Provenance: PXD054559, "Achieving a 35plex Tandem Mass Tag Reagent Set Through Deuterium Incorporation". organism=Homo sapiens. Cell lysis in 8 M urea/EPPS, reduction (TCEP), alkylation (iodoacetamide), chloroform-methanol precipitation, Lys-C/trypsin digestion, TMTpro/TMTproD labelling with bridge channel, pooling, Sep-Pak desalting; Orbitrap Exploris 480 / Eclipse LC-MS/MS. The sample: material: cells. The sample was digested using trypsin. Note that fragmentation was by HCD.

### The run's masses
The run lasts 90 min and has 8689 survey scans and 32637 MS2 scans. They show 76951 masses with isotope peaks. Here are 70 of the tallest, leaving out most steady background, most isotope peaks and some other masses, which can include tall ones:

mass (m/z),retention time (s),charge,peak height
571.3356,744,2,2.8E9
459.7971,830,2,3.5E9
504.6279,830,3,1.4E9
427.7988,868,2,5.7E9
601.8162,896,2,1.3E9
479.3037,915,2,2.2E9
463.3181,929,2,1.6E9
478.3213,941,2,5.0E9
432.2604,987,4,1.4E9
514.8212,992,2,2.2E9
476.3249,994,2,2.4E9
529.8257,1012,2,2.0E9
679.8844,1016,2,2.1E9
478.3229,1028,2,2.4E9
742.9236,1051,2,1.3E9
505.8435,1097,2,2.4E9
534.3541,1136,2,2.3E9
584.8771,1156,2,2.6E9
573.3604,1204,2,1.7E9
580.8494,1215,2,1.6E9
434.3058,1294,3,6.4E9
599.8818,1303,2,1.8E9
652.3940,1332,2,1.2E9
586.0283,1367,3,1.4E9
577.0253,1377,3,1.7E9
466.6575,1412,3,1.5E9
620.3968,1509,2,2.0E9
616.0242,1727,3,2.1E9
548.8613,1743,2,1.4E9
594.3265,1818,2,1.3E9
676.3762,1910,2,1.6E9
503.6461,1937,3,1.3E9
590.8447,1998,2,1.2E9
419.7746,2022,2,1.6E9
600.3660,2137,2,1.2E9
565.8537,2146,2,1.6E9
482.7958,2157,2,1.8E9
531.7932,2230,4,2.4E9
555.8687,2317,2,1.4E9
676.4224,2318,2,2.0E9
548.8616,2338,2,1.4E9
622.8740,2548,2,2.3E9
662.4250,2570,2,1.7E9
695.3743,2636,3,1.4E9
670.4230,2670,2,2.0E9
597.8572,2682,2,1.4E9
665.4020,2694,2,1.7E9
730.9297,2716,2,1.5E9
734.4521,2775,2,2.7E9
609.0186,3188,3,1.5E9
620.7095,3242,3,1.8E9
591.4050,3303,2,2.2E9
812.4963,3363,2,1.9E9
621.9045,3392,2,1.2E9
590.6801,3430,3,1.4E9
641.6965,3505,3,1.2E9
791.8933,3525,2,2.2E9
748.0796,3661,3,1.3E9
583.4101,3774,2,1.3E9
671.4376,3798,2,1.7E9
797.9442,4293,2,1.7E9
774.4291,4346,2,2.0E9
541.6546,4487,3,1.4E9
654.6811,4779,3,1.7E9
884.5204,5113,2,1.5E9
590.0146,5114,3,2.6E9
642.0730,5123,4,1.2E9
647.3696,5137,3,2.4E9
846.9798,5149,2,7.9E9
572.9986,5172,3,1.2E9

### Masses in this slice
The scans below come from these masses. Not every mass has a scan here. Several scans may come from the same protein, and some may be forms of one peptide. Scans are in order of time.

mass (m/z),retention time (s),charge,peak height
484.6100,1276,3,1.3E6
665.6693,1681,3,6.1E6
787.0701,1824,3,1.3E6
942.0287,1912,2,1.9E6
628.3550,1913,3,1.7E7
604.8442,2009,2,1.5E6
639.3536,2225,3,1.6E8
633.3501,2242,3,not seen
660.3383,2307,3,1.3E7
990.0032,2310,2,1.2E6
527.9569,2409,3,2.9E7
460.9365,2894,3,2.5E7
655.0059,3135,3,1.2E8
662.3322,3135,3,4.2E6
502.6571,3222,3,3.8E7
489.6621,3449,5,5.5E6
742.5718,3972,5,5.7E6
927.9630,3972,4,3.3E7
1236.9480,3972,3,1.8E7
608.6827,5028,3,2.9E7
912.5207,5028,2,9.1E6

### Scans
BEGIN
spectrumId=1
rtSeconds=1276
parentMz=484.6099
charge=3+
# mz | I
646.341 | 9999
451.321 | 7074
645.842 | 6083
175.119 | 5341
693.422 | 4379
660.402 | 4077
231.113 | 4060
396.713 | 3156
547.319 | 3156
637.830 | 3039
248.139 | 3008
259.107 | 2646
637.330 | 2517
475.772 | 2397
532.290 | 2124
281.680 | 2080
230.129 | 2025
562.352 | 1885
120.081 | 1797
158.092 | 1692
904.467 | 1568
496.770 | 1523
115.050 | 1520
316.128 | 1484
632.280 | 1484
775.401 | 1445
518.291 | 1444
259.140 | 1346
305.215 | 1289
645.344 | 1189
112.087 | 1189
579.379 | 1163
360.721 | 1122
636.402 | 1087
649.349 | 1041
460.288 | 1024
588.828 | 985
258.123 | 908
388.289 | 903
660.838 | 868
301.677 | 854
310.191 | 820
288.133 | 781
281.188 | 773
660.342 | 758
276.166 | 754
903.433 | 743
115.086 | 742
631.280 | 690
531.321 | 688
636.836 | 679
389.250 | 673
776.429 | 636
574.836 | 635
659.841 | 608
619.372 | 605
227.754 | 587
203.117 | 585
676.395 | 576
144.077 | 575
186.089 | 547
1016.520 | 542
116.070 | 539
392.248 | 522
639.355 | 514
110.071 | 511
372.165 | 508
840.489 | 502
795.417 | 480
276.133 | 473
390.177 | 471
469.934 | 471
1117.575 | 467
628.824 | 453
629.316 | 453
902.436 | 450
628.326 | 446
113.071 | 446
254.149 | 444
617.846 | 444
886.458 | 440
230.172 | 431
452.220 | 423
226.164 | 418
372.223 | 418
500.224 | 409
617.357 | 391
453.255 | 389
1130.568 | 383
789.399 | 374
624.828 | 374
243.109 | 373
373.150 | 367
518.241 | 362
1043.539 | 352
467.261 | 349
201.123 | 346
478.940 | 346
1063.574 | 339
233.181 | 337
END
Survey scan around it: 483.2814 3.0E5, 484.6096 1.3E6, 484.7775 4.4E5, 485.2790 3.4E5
Fragment assignments: [(112.087, "Imm-R-NH3"), (158.092, "y1-NH3"), (175.119, "y1"), (259.140, "y2-NH3"), (276.166, "y2"), (305.215, "tag ion"), (372.223, "y3-NH3"), (389.250, "y3"), (392.248, "b1"), (396.713, "b4 2+"), (453.255, "b5 2+"), (460.288, "y4"), (496.770, "b6 2+"), (531.321, "b2-NH3"), (532.290, "b7 2+"), (547.319, "y5"), (588.828, "b8 2+"), (639.355, "b9 2+"), (660.402, "y6"), (886.458, "y8-H2O"), (904.467, "y8"), (1043.539, "y9-NH3"), (1063.574, "b7")]
First choice: [+304.2071]-SREDLSALTR - firm
From: Tight junction protein ZO-3 (TJP3, O95049)

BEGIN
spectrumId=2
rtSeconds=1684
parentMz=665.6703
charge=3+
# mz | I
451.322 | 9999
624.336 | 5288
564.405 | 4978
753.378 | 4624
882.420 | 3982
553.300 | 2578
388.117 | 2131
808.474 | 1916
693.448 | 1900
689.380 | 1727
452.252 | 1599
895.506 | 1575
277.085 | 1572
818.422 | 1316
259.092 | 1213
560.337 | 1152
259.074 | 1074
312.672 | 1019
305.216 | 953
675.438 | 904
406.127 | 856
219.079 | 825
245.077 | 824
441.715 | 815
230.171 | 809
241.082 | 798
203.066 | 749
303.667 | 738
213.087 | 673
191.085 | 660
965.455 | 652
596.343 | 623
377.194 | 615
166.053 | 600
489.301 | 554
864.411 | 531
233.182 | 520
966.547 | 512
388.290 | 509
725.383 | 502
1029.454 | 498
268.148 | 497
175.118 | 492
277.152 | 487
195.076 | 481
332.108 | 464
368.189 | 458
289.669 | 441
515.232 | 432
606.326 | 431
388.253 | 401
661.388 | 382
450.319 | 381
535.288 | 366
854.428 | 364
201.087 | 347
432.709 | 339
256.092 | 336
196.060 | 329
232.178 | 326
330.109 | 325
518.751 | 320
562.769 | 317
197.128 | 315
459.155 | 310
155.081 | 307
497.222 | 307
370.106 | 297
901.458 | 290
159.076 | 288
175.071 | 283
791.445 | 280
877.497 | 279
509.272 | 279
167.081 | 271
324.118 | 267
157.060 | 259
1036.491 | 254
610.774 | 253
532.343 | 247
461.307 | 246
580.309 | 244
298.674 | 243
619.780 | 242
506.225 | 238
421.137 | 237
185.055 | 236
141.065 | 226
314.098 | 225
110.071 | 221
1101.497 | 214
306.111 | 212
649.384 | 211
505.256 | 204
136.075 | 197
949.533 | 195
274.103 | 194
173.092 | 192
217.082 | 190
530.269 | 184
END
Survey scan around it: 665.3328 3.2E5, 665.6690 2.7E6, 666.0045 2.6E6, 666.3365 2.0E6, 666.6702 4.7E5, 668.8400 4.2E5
Fragment assignments: [(141.065, "int(AS-H2O)"), (155.081, "int(TA-H2O)"), (159.076, "int(AS)"), (173.092, "int(TA)"), (175.071, "int(SD-CO)"), (185.055, "int(SD-H2O)"), (191.085, "int(M[+15.9949]A-CO)"), (201.087, "int(AE)"), (203.066, "int(SD)"), (217.082, "int(DE-CO)"), (219.079, "int(M[+15.9949]A)"), (241.082, "int(EE-H2O)"), (245.077, "int(DE)"), (256.092, "int(ASD-H2O)"), (259.074, "int(EM[+15.9949]-H2O)"), (259.092, "int(EE)"), (274.103, "int(ASD)"), (277.085, "int(EM[+15.9949])"), (305.216, "tag ion"), (306.111, "int(M[+15.9949]AS)"), (314.098, "int(SDE-H2O)"), (332.108, "int(SDE)"), (388.117, "int(EEM[+15.9949]-H2O)"), (406.127, "int(EEM[+15.9949])"), (421.137, "int(M[+15.9949]ASD)"), (451.322, "y1"), (452.252, "b1"), (489.301, "b2-CH4SO"), (535.288, "b2-H2O"), (553.300, "b2"), (560.337, "b3-CH4SO"), (564.405, "y2"), (596.343, "a3"), (606.326, "b3-H2O"), (624.336, "b3"), (675.438, "y3-H2O"), (689.380, "b4-CH4SO"), (693.448, "y3"), (725.383, "a4"), (753.378, "b4"), (791.445, "y4-NH3"), (808.474, "y4"), (818.422, "b5-CH4SO"), (854.428, "a5"), (864.411, "b5-H2O"), (877.497, "y5-H2O"), (882.420, "b5"), (895.506, "y5"), (965.455, "b6-CH4SO"), (966.547, "y6"), (1029.454, "b6"), (1036.491, "b7-CH4SO")]
First choice: [+304.2071]-M[+15.9949]TAEEM[+15.9949]ASDELK[+304.2071] - firm
From: Transcription elongation factor A protein 1 (TCEA1, P23193)

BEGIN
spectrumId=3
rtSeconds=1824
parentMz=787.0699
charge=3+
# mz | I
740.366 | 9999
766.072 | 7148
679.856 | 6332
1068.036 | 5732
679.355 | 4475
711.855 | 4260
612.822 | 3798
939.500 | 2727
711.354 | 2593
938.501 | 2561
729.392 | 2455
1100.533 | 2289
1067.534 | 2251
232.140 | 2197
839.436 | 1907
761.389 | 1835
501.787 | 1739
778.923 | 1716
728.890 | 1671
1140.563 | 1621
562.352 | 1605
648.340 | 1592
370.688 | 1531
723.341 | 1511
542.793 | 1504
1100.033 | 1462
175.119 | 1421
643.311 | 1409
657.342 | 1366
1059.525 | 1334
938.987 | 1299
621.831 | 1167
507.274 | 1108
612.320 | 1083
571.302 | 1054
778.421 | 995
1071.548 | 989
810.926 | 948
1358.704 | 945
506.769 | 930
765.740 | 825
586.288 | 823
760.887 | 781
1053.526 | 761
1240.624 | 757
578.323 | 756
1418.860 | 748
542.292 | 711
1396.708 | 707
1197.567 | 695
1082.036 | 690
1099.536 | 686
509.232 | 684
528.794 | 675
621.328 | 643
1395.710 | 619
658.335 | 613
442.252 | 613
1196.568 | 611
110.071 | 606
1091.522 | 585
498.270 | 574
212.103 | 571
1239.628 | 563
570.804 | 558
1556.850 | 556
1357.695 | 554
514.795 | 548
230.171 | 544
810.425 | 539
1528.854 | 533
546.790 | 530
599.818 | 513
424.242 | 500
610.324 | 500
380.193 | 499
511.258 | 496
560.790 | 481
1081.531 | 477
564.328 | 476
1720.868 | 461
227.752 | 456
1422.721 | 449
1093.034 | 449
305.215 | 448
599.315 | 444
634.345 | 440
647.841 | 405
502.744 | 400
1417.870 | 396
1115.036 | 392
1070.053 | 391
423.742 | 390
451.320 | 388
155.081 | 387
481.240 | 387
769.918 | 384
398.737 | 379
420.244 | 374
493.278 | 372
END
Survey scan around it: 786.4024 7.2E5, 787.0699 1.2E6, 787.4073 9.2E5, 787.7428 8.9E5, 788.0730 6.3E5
Fragment assignments: [(175.119, "y1"), (212.103, "int(PGG)"), (232.140, "y2"), (305.215, "tag ion"), (370.688, "y8 2+"), (380.193, "int(PGGPA)"), (420.244, "b1"), (502.744, "b7-NH3 2+"), (509.232, "int(PGGPAE)"), (511.258, "b7 2+"), (560.790, "b8 2+"), (586.288, "y6"), (610.324, "b9 2+"), (643.311, "y7"), (711.354, "b11 2+"), (711.855, "b11 2+ isotope"), (723.341, "y8-NH3"), (740.366, "y8"), (760.887, "b12 2+"), (765.740, "parent-CH4SO 3+"), (810.425, "b13 2+"), (810.926, "b13 2+ isotope"), (839.436, "y9"), (938.501, "y10"), (939.500, "y10 isotope"), (1053.526, "y11"), (1140.563, "y12"), (1239.628, "y13"), (1240.624, "y13 isotope"), (1357.695, "b11-CH4SO")]
First choice: [+304.2071]-DRPGGSM[+15.9949]VVSDVVPGGPAEGR - firm
From: Tight junction protein ZO-3 (TJP3, O95049)

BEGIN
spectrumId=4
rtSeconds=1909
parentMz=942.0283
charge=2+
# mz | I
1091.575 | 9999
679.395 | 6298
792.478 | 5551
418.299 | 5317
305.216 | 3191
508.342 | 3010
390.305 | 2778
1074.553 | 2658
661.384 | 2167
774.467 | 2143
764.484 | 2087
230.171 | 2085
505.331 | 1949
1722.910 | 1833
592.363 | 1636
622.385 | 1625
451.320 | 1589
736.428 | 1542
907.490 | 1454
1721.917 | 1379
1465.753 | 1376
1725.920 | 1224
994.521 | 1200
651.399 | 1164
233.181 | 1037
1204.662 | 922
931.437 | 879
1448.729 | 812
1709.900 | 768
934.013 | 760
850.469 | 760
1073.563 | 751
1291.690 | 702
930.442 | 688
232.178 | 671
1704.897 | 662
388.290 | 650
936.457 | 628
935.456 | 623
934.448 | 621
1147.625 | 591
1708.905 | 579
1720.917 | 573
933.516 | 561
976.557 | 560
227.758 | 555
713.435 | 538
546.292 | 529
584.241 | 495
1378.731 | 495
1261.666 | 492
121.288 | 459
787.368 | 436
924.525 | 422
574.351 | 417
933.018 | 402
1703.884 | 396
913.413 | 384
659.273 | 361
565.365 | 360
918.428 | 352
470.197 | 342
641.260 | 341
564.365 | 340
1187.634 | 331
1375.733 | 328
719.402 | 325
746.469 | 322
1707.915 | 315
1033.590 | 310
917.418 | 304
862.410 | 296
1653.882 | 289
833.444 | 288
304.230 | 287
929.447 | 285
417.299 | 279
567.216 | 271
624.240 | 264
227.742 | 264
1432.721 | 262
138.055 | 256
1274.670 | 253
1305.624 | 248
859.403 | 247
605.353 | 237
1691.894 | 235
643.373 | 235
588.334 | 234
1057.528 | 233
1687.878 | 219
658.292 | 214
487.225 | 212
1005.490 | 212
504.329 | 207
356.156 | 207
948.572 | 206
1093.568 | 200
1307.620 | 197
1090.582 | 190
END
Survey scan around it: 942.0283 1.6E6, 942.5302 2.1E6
Fragment assignments: [(305.216, "tag ion"), (356.156, "int(PSGN)"), (390.305, "a1"), (418.299, "b1"), (451.320, "y1"), (470.197, "int(PSGNN)"), (505.331, "b2"), (508.342, "y2"), (546.292, "y8 2+"), (564.365, "a3"), (574.351, "b3-H2O"), (584.241, "int(PSGNNN)"), (592.363, "b3"), (605.353, "y3-NH3"), (622.385, "y3"), (651.399, "a4"), (661.384, "b4-H2O"), (679.395, "b4"), (719.402, "y4-NH3"), (736.428, "y4"), (764.484, "a5"), (774.467, "b5-H2O"), (792.478, "b5"), (833.444, "y5-NH3"), (850.469, "y5"), (907.490, "y6"), (933.018, "parent-H2O 2+"), (933.516, "parent-NH3 2+"), (934.013, "parent-NH3 2+ isotope"), (948.572, "a7"), (976.557, "b7"), (994.521, "y7"), (1033.590, "b8"), (1073.563, "y8-H2O"), (1074.553, "y8-NH3"), (1091.575, "y8"), (1147.625, "b9"), (1187.634, "y9-NH3"), (1204.662, "y9"), (1261.666, "b10"), (1274.670, "y10-NH3"), (1291.690, "y10"), (1378.731, "y11"), (1432.721, "b12"), (1448.729, "y12-NH3"), (1465.753, "y12")]
First choice: [+304.2071]-ISSSLPSGNNNGK[+304.2071] - firm
From: Integrator complex subunit 12 (INTS12, Q96CB8)

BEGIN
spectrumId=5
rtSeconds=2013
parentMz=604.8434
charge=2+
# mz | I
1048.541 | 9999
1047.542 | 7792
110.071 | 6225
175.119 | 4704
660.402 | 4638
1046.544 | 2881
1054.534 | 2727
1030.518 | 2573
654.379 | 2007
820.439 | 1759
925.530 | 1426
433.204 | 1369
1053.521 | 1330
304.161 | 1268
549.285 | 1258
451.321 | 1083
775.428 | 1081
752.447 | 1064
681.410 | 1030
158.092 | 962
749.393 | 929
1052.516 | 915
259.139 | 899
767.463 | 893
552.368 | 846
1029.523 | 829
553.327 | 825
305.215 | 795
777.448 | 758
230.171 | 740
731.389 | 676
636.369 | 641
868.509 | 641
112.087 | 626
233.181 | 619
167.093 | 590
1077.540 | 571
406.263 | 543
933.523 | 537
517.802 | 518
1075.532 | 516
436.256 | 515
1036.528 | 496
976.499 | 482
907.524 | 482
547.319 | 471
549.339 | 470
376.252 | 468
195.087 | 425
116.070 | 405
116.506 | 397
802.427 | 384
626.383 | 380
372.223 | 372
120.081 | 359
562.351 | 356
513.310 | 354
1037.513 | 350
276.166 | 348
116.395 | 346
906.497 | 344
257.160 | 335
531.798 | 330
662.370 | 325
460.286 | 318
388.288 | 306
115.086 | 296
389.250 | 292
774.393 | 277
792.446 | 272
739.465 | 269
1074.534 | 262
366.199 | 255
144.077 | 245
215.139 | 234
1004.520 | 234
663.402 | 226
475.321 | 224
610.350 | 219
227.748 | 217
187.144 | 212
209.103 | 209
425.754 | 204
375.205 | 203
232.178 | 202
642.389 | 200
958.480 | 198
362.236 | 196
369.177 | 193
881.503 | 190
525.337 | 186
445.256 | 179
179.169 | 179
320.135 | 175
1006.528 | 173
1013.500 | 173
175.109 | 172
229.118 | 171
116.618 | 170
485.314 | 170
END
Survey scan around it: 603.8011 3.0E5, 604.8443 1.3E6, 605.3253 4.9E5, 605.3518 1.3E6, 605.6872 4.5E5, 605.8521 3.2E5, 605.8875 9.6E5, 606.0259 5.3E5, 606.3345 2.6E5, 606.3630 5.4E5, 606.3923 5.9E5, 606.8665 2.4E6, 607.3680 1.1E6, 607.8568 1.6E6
Relative to scan 1, this peptide measures about 243.14 Da lighter. The peaks in common include scan 1's y1, y2, y3, y4, y5 and y6. Moved by the same mass: scan 1's b7 to 820.439 (b5 here).
Fragment assignments: [(112.087, "Imm-R-NH3"), (158.092, "y1-NH3"), (175.119, "y1"), (259.139, "y2-NH3"), (276.166, "y2"), (305.215, "tag ion"), (372.223, "y3-NH3"), (389.250, "y3"), (406.263, "a1"), (460.286, "y4"), (547.319, "y5"), (549.285, "b2"), (642.389, "y6-H2O"), (660.402, "y6"), (662.370, "b3"), (731.389, "b4-H2O"), (749.393, "b4"), (775.428, "y7"), (792.446, "a5"), (802.427, "b5-H2O"), (820.439, "b5"), (933.523, "b6")]
First choice: [+304.2071]-EDLSALTR - firm
From: Tight junction protein ZO-3 (TJP3, O95049)

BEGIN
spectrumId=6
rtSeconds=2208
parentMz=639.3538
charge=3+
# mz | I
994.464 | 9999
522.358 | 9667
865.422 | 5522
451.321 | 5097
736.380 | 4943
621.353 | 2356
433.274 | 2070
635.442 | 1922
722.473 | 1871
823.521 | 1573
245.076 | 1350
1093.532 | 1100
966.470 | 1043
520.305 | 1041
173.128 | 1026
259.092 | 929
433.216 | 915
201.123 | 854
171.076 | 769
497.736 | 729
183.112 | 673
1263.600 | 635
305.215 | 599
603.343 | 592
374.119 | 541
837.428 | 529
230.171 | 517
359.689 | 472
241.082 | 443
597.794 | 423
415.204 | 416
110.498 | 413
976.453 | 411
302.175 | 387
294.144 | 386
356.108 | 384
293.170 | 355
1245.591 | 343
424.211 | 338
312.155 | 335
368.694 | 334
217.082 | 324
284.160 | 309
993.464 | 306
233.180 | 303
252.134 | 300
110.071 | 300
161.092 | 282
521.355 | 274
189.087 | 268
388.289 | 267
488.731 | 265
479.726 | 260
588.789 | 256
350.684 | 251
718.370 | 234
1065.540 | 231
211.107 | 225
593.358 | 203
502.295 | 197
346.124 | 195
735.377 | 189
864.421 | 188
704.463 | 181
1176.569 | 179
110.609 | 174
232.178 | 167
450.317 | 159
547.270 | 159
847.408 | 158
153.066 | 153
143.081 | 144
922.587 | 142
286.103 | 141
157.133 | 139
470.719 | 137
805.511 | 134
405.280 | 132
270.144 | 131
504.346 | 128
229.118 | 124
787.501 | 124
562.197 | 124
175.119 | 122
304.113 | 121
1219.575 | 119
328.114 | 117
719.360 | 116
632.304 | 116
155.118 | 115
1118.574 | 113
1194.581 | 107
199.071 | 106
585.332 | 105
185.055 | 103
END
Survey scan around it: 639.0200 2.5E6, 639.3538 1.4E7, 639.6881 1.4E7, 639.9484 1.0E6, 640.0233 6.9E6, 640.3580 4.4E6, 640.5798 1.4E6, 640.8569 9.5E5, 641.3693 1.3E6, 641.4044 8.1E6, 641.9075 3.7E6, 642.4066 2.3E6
Fragment assignments: [(161.092, "int(ST-CO)"), (171.076, "int(ST-H2O)"), (173.128, "int(VT-CO)"), (183.112, "int(VT-H2O)"), (189.087, "int(ST)"), (199.071, "int(TD-H2O)"), (201.123, "int(VT)"), (211.107, "int(EV-H2O)"), (217.082, "int(TD)"), (229.118, "int(EV)"), (241.082, "int(EE-H2O)"), (245.076, "int(DE)"), (259.092, "int(EE)"), (286.103, "int(STD-H2O)"), (304.113, "int(STD)"), (305.215, "tag ion"), (328.114, "int(TDE-H2O)"), (346.124, "int(TDE)"), (356.108, "int(DEE-H2O)"), (374.119, "int(DEE)"), (405.280, "a1"), (433.274, "b1"), (451.321, "y1"), (502.295, "b2-H2O"), (504.346, "y2-H2O"), (520.305, "b2"), (522.358, "y2"), (593.358, "a3"), (603.343, "b3-H2O"), (621.353, "b3"), (635.442, "y3"), (704.463, "y4-H2O"), (718.370, "b4-H2O"), (719.360, "b4-NH3"), (722.473, "y4"), (736.380, "b4"), (805.511, "y5-H2O"), (823.521, "y5"), (837.428, "a5"), (847.408, "b5-H2O"), (865.422, "b5"), (922.587, "y6"), (966.470, "a6"), (976.453, "b6-H2O"), (994.464, "b6"), (1065.540, "a7"), (1093.532, "b7"), (1176.569, "b8-H2O"), (1194.581, "b8"), (1263.600, "b9-H2O")]
First choice: [+304.2071]-QSTDEEVTSLAK[+304.2071] - firm
From: Transcription elongation factor A protein 1 (TCEA1, P23193)

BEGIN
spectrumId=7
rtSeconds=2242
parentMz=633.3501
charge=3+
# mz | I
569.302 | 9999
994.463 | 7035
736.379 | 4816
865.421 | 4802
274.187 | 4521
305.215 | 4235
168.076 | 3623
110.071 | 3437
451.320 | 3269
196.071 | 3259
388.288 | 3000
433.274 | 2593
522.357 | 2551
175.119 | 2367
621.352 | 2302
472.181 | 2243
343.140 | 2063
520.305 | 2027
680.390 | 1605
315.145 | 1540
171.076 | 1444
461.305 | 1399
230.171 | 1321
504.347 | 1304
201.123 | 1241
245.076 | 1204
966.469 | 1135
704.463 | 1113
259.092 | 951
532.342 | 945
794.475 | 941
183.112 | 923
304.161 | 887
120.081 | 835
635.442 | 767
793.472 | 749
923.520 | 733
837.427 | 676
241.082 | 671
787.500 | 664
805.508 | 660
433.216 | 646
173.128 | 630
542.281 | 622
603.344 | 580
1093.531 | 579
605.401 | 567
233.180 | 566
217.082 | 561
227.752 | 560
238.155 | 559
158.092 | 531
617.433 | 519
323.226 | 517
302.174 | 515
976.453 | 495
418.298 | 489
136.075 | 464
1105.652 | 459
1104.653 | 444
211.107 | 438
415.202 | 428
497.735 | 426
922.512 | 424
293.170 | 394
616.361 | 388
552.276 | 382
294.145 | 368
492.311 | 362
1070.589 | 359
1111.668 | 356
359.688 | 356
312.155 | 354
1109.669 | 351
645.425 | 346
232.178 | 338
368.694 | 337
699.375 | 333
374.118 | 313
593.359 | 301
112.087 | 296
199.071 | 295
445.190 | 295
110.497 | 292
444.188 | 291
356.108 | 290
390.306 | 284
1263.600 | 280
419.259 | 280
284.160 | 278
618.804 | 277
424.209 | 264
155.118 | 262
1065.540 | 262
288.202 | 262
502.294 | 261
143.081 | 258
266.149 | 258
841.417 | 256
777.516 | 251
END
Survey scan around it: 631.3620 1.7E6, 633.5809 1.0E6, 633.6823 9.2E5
Against scan 6, the neutral mass is about 18.01 Da lighter. Shared peaks include scan 6's b3, b4, b5, b6, b7, y1, y2 and y3. Shifted by that mass: that scan's y4 to 704.463, y5 to 805.508.
Fragment assignments: [(266.149, "int(TS[-18.0106]L-H2O)"), (284.160, "int(TS[-18.0106]L)"), (305.215, "tag ion"), (356.108, "int(DEE-H2O)"), (374.118, "int(DEE)"), (433.274, "b1"), (451.320, "y1"), (492.311, "a2"), (502.294, "b2-H2O"), (504.347, "y2-H2O"), (520.305, "b2"), (522.357, "y2"), (593.359, "a3"), (603.344, "b3-H2O"), (617.433, "y3-H2O"), (621.352, "b3"), (635.442, "y3"), (704.463, "y4"), (736.379, "b4"), (787.500, "y5-H2O"), (805.508, "y5"), (837.427, "a5"), (865.421, "b5"), (966.469, "a6"), (976.453, "b6-H2O"), (994.463, "b6"), (1065.540, "a7"), (1093.531, "b7"), (1263.600, "b9")]
First choice: [+304.2071]-QSTDEEVTS[-18.0106]LAK[+304.2071] - fair / [+304.2071]-QSTDEEVT[-18.0106]SLAK[+304.2071] - speculative
The fragments leave the site open.
From: Transcription elongation factor A protein 1 (TCEA1, P23193)

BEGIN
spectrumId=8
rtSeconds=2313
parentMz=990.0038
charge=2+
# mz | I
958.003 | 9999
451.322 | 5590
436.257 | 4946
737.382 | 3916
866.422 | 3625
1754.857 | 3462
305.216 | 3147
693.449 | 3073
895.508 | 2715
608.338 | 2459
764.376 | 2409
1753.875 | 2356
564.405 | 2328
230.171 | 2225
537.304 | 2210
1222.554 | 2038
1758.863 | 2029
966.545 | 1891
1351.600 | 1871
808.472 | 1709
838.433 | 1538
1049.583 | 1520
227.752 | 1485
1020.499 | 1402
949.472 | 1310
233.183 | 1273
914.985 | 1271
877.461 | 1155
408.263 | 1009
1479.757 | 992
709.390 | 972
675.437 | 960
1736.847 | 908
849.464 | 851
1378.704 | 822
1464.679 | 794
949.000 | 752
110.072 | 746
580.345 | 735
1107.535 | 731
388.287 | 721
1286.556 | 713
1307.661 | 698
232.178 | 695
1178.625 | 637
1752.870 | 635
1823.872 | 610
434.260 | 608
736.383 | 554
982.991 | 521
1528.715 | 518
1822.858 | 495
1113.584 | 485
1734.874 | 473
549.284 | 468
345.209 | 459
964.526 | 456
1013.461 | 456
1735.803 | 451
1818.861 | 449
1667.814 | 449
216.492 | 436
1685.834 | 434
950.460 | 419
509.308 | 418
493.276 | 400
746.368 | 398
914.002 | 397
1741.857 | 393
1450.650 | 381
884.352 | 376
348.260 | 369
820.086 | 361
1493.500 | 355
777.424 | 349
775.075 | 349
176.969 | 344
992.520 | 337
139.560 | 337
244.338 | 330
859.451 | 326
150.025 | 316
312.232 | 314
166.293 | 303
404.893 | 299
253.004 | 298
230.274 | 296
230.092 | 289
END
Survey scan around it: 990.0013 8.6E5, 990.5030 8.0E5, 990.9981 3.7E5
Against scan 2, the neutral mass is about 16.00 Da lighter. Recurring here: scan 2's y1, y2, y3, y4, y5 and y6. Moved by the same mass: scan 2's b1 to 436.257, b2 to 537.304, b3 to 608.338, b4 to 737.382, b5 to 866.422.
Fragment assignments: [(305.216, "tag ion"), (408.263, "a1"), (436.257, "b1"), (451.322, "y1"), (509.308, "a2"), (537.304, "b2"), (564.405, "y2"), (580.345, "a3"), (608.338, "b3"), (675.437, "y3-H2O"), (693.449, "y3"), (709.390, "a4"), (737.382, "b4"), (808.472, "y4"), (838.433, "a5"), (866.422, "b5"), (895.508, "y5"), (958.003, "parent-CH4SO 2+"), (966.545, "y6"), (1013.461, "b6"), (1020.499, "b7-CH4SO"), (1049.583, "y7-CH4SO"), (1107.535, "b8-CH4SO"), (1113.584, "y7"), (1178.625, "y8-CH4SO"), (1222.554, "b9-CH4SO"), (1286.556, "b9"), (1307.661, "y9-CH4SO"), (1351.600, "b10-CH4SO"), (1378.704, "y10-CH4SO"), (1464.679, "b11-CH4SO"), (1479.757, "y11-CH4SO")]
First choice: [+304.2071]-MTAEEM[+15.9949]ASDELK[+304.2071] - firm
From: Transcription elongation factor A protein 1 (TCEA1, P23193)

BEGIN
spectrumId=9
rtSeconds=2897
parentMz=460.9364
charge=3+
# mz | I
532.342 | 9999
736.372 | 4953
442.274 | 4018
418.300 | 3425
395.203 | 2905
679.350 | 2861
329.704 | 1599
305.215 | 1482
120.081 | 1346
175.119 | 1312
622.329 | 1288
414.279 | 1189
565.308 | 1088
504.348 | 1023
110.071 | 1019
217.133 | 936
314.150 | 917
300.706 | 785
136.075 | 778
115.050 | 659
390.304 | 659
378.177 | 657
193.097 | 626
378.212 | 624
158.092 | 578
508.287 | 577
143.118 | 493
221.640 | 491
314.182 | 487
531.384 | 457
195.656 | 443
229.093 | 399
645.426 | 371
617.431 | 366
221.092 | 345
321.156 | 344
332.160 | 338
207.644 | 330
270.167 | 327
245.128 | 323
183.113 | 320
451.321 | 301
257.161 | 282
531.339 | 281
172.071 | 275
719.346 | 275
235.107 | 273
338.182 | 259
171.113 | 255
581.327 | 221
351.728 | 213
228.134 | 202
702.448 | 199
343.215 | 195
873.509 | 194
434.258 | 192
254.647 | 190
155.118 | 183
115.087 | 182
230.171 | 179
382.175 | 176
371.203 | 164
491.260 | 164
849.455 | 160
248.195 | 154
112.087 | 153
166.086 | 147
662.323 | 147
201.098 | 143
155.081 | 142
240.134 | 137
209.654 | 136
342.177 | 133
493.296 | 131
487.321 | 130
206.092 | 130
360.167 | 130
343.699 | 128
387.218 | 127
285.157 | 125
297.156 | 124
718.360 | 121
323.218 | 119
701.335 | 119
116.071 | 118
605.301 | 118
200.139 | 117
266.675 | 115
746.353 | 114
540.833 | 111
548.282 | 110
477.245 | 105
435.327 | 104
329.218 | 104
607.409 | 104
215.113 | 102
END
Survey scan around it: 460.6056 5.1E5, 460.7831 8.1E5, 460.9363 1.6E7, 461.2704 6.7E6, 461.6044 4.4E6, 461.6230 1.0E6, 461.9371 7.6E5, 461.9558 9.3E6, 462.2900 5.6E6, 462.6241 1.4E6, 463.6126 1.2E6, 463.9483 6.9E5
Fragment assignments: [(112.087, "Imm-R-NH3"), (115.050, "int(GG)"), (136.075, "Imm-Y"), (143.118, "int(IG-CO)"), (158.092, "y1-NH3"), (171.113, "int(IG)"), (172.071, "int(GGG)"), (175.119, "y1"), (193.097, "int(GY-CO)"), (200.139, "int(NI-CO)"), (221.092, "int(GY)"), (228.134, "int(NI)"), (229.093, "int(GGGG)"), (254.647, "y4 2+"), (285.157, "int(NIG)"), (305.215, "tag ion"), (321.156, "y2-NH3"), (338.182, "y2"), (342.177, "int(NIGG)"), (378.177, "y3-NH3"), (390.304, "a1"), (395.203, "y3"), (418.300, "b1"), (491.260, "y4-NH3"), (504.348, "a2"), (508.287, "y4"), (532.342, "b2"), (548.282, "y5-NH3"), (565.308, "y5"), (605.301, "y6-NH3"), (617.431, "a3"), (622.329, "y6"), (645.426, "b3"), (662.323, "y7-NH3"), (679.350, "y7"), (702.448, "b4"), (719.346, "y8-NH3"), (736.372, "y8"), (849.455, "y9"), (873.509, "b7")]
First choice: [+304.2071]-LNIGGGGLGYR - firm
From: ATP-dependent RNA helicase DDX42 (DDX42, Q86XP3)

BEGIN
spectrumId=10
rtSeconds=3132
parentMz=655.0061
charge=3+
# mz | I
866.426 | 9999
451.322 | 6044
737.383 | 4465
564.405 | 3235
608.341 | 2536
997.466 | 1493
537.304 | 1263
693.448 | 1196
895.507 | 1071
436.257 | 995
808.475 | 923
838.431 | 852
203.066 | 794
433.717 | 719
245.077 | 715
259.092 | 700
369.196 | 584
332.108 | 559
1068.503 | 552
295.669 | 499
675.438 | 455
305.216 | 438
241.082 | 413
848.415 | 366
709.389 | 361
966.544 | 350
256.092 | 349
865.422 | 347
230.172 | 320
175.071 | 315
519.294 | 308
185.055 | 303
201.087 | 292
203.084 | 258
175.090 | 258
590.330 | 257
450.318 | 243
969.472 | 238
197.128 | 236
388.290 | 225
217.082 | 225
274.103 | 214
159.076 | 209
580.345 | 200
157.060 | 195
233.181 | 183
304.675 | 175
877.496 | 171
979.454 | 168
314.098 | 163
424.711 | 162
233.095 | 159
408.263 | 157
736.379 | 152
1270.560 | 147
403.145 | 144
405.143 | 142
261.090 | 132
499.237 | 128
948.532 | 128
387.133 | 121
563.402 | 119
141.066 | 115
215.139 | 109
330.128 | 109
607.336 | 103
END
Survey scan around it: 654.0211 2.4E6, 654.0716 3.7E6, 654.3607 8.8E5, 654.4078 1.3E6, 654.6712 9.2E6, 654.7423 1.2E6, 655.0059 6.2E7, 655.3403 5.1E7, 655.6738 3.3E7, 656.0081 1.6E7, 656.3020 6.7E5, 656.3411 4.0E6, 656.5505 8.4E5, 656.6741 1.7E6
Compared with scan 8, the neutral mass is about 16.00 Da lighter. Shared peaks include scan 8's b4, b5, y1, y2, y3, y4, y5 and y6. Moved by the same mass: that scan's b6 to 997.466, b9 to 1270.560.
Fragment assignments: [(141.066, "int(AS-H2O)"), (159.076, "int(AS)"), (175.071, "int(SD-CO)"), (175.090, "int(MA-CO)"), (185.055, "int(SD-H2O)"), (201.087, "int(AE)"), (203.066, "int(SD)"), (203.084, "int(MA)"), (217.082, "int(DE-CO)"), (233.095, "int(EM-CO)"), (241.082, "int(EE-H2O)"), (245.077, "int(DE)"), (256.092, "int(ASD-H2O)"), (259.092, "int(EE)"), (261.090, "int(EM)"), (274.103, "int(ASD)"), (305.216, "tag ion"), (314.098, "int(SDE-H2O)"), (330.128, "int(AEE)"), (332.108, "int(SDE)"), (403.145, "int(ASDE)"), (405.143, "int(MASD)"), (408.263, "a1"), (436.257, "b1"), (451.322, "y1"), (519.294, "b2-H2O"), (537.304, "b2"), (564.405, "y2"), (580.345, "a3"), (590.330, "b3-H2O"), (608.341, "b3"), (675.438, "y3-H2O"), (693.448, "y3"), (709.389, "a4"), (737.383, "b4"), (808.475, "y4"), (838.431, "a5"), (848.415, "b5-H2O"), (866.426, "b5"), (877.496, "y5-H2O"), (895.507, "y5"), (948.532, "y6-H2O"), (966.544, "y6"), (969.472, "a6"), (979.454, "b6-H2O"), (997.466, "b6"), (1068.503, "b7"), (1270.560, "b9")]
First choice: [+304.2071]-MTAEEMASDELK[+304.2071] - firm
From: Transcription elongation factor A protein 1 (TCEA1, P23193)

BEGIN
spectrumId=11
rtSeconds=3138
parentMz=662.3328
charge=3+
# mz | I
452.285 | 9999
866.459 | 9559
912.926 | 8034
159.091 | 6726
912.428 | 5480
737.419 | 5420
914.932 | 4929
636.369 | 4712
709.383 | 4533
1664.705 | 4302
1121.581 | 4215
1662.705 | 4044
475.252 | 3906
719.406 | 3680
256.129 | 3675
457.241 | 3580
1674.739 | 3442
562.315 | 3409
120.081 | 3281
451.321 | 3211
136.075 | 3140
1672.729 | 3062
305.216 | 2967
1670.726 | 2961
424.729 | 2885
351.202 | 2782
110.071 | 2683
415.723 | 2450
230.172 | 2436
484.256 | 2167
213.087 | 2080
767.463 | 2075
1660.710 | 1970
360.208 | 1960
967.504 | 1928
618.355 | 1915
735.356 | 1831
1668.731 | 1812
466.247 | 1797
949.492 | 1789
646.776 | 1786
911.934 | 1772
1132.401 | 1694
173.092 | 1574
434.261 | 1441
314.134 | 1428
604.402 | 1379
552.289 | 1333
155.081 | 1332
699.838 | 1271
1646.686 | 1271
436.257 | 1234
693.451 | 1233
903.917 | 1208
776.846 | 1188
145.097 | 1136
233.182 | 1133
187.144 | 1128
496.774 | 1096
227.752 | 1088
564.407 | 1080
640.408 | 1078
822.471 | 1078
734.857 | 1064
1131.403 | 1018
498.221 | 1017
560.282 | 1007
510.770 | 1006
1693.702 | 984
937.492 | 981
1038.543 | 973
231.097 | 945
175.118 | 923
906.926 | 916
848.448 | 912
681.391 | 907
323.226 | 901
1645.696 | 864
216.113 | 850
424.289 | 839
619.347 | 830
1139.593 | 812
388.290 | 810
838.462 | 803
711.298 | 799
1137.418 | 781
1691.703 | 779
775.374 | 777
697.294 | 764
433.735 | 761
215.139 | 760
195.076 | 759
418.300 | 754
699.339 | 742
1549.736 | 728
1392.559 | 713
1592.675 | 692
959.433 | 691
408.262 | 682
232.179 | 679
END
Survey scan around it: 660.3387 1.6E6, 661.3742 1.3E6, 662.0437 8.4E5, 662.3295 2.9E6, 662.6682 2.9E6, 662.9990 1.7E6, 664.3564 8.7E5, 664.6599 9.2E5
Fragment assignments: [(305.216, "tag ion"), (408.262, "a1"), (436.257, "b1"), (451.321, "y1"), (560.282, "y7 2+"), (564.407, "y2"), (693.451, "y3"), (775.374, "y11 2+"), (1549.736, "y11")]
First choice: [+304.2071]-MTAEEMASDELK[+304.2071] plus a sodium ion in place of a proton (+21.982 Da), site not determined - speculative
From: Transcription elongation factor A protein 1 (TCEA1, P23193), if the peptide is right

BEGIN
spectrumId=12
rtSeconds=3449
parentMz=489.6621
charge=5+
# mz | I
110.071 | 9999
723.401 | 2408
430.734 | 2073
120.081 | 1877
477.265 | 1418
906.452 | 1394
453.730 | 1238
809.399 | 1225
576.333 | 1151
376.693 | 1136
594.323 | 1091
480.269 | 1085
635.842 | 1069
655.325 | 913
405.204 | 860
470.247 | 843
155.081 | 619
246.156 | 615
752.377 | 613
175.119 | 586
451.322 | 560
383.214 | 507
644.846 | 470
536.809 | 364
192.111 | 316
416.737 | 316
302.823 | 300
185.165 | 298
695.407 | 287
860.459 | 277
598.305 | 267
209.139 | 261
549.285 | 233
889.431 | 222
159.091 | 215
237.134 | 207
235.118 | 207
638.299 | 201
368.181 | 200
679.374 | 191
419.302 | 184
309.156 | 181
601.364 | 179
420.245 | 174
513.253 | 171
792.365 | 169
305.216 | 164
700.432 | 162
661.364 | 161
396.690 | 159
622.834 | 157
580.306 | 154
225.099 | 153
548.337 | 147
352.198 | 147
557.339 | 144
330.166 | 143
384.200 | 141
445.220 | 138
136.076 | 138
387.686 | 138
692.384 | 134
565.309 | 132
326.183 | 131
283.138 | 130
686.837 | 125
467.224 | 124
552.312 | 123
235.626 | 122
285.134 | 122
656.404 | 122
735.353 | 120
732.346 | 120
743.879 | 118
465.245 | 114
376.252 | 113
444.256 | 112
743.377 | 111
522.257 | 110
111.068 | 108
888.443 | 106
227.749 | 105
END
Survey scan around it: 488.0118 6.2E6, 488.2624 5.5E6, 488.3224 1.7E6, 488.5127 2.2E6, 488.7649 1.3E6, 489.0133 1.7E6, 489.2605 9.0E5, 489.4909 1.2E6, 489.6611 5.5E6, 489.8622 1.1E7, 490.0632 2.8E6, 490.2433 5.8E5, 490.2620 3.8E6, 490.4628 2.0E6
Fragment assignments: [(110.071, "Imm-H"), (120.081, "Imm-F"), (155.081, "int(PG)"), (175.119, "y1"), (192.111, "y3 2+"), (209.139, "int(HV-CO)"), (225.099, "int(SH)"), (235.118, "int(HP)"), (235.626, "y4 2+"), (237.134, "int(HV)"), (246.156, "y2"), (283.138, "int(PGQ)"), (285.134, "int(FH)"), (302.823, "y9 3+"), (305.216, "tag ion"), (309.156, "int(PGPG)"), (330.166, "int(LDT)"), (352.198, "int(TLH)"), (368.181, "y7-NH3 2+"), (376.693, "y7 2+"), (383.214, "y3"), (384.200, "int(VFH)"), (396.690, "y8-NH3 2+"), (405.204, "y8 2+"), (430.734, "b5 2+"), (445.220, "y9-NH3 2+"), (453.730, "y9 2+"), (465.245, "int(HVLD)"), (467.224, "int(DTLH)"), (470.247, "y4"), (477.265, "b2"), (480.269, "b6 2+"), (513.253, "y10-H2O 2+"), (522.257, "y10 2+"), (536.809, "b7 2+"), (548.337, "a3"), (576.333, "b3"), (594.323, "b8 2+"), (598.305, "y5"), (635.842, "b9-H2O 2+"), (638.299, "y6-NH3"), (644.846, "b9 2+"), (655.325, "y6"), (686.837, "y13 2+"), (692.384, "b10-H2O 2+"), (695.407, "a4"), (723.401, "b4"), (735.353, "y7-NH3"), (743.377, "y14 2+"), (743.879, "y14 2+ isotope"), (752.377, "y7"), (792.365, "y8-NH3"), (809.399, "y8"), (860.459, "b5"), (888.443, "y9-H2O"), (889.431, "y9-NH3"), (906.452, "y9")]
First choice: [+304.2071]-GDVFHVLDTLHPGPGQSHAR - firm
From: Tight junction protein ZO-3 (TJP3, O95049)

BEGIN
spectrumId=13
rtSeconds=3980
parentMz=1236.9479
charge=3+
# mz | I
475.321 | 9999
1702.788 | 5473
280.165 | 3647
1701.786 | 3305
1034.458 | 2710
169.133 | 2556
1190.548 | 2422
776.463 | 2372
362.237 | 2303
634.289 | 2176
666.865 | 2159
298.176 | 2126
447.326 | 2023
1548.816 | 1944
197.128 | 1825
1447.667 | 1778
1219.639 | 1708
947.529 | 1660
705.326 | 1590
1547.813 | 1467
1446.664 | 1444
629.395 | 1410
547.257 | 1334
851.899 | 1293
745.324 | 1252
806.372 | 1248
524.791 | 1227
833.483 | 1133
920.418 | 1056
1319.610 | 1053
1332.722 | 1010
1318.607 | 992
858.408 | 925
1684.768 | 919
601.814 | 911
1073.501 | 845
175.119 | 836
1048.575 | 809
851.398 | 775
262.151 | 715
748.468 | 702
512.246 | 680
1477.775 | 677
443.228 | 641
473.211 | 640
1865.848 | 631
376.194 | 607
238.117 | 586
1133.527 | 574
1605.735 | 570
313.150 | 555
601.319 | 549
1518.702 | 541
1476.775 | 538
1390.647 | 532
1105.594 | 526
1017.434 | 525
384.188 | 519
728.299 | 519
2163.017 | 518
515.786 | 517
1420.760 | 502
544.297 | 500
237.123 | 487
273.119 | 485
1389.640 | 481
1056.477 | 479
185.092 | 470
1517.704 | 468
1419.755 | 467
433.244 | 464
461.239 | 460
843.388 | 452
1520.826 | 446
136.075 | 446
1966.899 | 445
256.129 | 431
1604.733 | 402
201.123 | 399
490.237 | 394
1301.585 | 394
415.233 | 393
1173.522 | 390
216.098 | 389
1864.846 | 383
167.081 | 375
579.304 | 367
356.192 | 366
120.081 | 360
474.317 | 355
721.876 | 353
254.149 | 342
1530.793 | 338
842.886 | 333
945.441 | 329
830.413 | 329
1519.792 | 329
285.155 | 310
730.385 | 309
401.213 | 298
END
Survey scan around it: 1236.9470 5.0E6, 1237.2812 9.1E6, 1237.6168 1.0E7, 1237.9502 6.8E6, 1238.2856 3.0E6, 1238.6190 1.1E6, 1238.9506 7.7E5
Fragment assignments: [(120.081, "Imm-F"), (136.075, "Imm-Y"), (167.081, "int(PS-H2O)"), (169.133, "int(PV-CO)"), (175.119, "y1"), (185.092, "int(PS)"), (197.128, "int(PV)"), (201.123, "int(IS)"), (216.098, "int(NT)"), (238.117, "int(PSA-H2O)"), (256.129, "int(PSA)"), (262.151, "y2"), (273.119, "int(GNT)"), (280.165, "int(PVT-H2O)"), (285.155, "int(GNI)"), (298.176, "int(PVT)"), (313.150, "int(SGAP)"), (356.192, "int(AQGV)"), (362.237, "b1"), (376.194, "y3"), (384.188, "int(PSAGA)"), (415.233, "int(IPGF)"), (447.326, "a2"), (461.239, "int(PVTY)"), (473.211, "y4-NH3"), (475.321, "b2"), (490.237, "y4"), (512.246, "int(PSAGAQ)"), (547.257, "y5"), (629.395, "b4"), (634.289, "y6"), (705.326, "y7"), (748.468, "a5"), (776.463, "b5"), (806.372, "y8"), (833.483, "b6"), (842.886, "y18-NH3 2+"), (843.388, "y18-NH3 2+ isotope"), (851.398, "y18 2+"), (851.899, "y18 2+ isotope"), (920.418, "y9"), (947.529, "b7"), (1017.434, "y10-NH3"), (1034.458, "y10"), (1048.575, "b8"), (1105.594, "b9"), (1133.527, "y11"), (1173.522, "y12-NH3"), (1190.548, "y12"), (1219.639, "b10"), (1301.585, "y13-NH3"), (1318.607, "y13"), (1319.610, "y13 isotope"), (1332.722, "b11"), (1389.640, "y14"), (1390.647, "y14 isotope"), (1419.755, "b12"), (1420.760, "b12 isotope"), (1446.664, "y15"), (1447.667, "y15 isotope"), (1476.775, "b13"), (1477.775, "b13 isotope"), (1517.704, "y16"), (1518.702, "y16 isotope"), (1530.793, "b14-NH3"), (1547.813, "b14"), (1548.816, "b14 isotope"), (1604.733, "y17"), (1605.735, "y17 isotope"), (1684.768, "y18-NH3"), (1701.786, "y18"), (1702.788, "y18 isotope"), (1864.846, "y19"), (1865.848, "y19 isotope")]
First choice: [+304.2071]-GIPGFGNTGNISGAPVTYPSAGAQGVNNTASGNNSR - firm
From: ATP-dependent RNA helicase DDX42 (DDX42, Q86XP3)

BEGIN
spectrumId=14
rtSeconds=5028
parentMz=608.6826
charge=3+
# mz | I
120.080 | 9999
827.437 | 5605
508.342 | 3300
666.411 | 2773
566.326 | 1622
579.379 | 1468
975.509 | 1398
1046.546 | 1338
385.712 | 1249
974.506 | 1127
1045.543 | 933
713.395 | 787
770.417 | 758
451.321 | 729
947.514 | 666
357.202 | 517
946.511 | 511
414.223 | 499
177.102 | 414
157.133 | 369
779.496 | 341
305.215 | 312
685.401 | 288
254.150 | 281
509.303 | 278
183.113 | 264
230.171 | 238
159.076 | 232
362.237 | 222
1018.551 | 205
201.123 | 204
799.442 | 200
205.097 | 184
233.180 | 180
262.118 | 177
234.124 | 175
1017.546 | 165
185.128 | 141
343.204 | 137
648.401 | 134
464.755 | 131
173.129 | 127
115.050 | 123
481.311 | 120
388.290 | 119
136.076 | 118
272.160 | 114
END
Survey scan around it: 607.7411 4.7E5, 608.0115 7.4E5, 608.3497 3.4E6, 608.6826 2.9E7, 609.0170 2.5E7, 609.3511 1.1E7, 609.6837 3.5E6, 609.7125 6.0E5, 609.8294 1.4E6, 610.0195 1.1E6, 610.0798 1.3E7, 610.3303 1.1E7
Fragment assignments: [(115.050, "int(GG)"), (120.080, "Imm-F"), (157.133, "int(AI-CO)"), (159.076, "int(SA)"), (173.129, "int(IS-CO)"), (177.102, "int(FG-CO)"), (183.113, "int(IS-H2O)"), (185.128, "int(AI)"), (201.123, "int(IS)"), (205.097, "int(FG)"), (254.150, "int(AIS-H2O)"), (262.118, "int(GFG)"), (272.160, "int(AIS)"), (305.215, "tag ion"), (362.237, "b1"), (451.321, "y1"), (481.311, "a2"), (508.342, "y2"), (509.303, "b2"), (566.326, "b3"), (579.379, "y3"), (648.401, "y4-H2O"), (666.411, "y4"), (685.401, "a4"), (713.395, "b4"), (770.417, "b5"), (779.496, "y5"), (799.442, "a6"), (827.437, "b6"), (946.511, "a7"), (974.506, "b7"), (1017.546, "a8"), (1018.551, "a8 isotope"), (1045.543, "b8")]
First choice: [+304.2071]-GFGFGGFAISAGK[+304.2071] - firm
From: ATP-dependent RNA helicase DDX42 (DDX42, Q86XP3)

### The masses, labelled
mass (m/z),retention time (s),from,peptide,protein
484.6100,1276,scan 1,[+304.2071]-SREDLSALTR,TJP3
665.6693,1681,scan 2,[+304.2071]-M[+15.9949]TAEEM[+15.9949]ASDELK[+304.2071],TCEA1
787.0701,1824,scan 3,[+304.2071]-DRPGGSM[+15.9949]VVSDVVPGGPAEGR,TJP3
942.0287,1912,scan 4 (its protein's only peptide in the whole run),[+304.2071]-ISSSLPSGNNNGK[+304.2071],INTS12 (rests on one peptide)
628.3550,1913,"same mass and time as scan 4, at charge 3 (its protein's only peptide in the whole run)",[+304.2071]-ISSSLPSGNNNGK[+304.2071],INTS12 (rests on one peptide)
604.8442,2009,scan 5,[+304.2071]-EDLSALTR,TJP3
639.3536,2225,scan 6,[+304.2071]-QSTDEEVTSLAK[+304.2071],TCEA1
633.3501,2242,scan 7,[+304.2071]-QSTDEEVTS[-18.0106]LAK[+304.2071] (site uncertain),TCEA1
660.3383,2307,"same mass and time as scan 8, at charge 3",[+304.2071]-MTAEEM[+15.9949]ASDELK[+304.2071],TCEA1
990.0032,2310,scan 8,[+304.2071]-MTAEEM[+15.9949]ASDELK[+304.2071],TCEA1
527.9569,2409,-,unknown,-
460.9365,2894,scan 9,[+304.2071]-LNIGGGGLGYR,DDX42
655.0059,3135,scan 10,[+304.2071]-MTAEEMASDELK[+304.2071],TCEA1
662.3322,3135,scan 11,[+304.2071]-MTAEEMASDELK[+304.2071] with a sodium ion in place of a proton (+21.982 Da) (unlocalised) (only a guess),"TCEA1, if the peptide is right"
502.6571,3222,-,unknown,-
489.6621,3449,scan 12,[+304.2071]-GDVFHVLDTLHPGPGQSHAR,TJP3
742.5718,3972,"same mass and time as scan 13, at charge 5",[+304.2071]-GIPGFGNTGNISGAPVTYPSAGAQGVNNTASGNNSR,DDX42
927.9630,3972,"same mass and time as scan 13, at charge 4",[+304.2071]-GIPGFGNTGNISGAPVTYPSAGAQGVNNTASGNNSR,DDX42
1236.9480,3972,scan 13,[+304.2071]-GIPGFGNTGNISGAPVTYPSAGAQGVNNTASGNNSR,DDX42
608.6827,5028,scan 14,[+304.2071]-GFGFGGFAISAGK[+304.2071],DDX42
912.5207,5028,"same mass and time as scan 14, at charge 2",[+304.2071]-GFGFGGFAISAGK[+304.2071],DDX42

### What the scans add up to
- Scans 1, 3, 5 and 12: 4 peptides of Tight junction protein ZO-3 (TJP3, O95049). These scans cover residues 31-51, 499-518 and 591-600 of its 919 residues.
- Scans 2, 6, 7, 8 and 10: 2 peptides of Transcription elongation factor A protein 1 (TCEA1, P23193). These scans cover residues 56-67 and 223-234 of its 301 residues. Scan 11 may belong here too.
- Scans 9, 13 and 14: 3 peptides of ATP-dependent RNA helicase DDX42 (DDX42, Q86XP3). These scans cover residues 13-25, 651-661 and 762-797 of its 938 residues.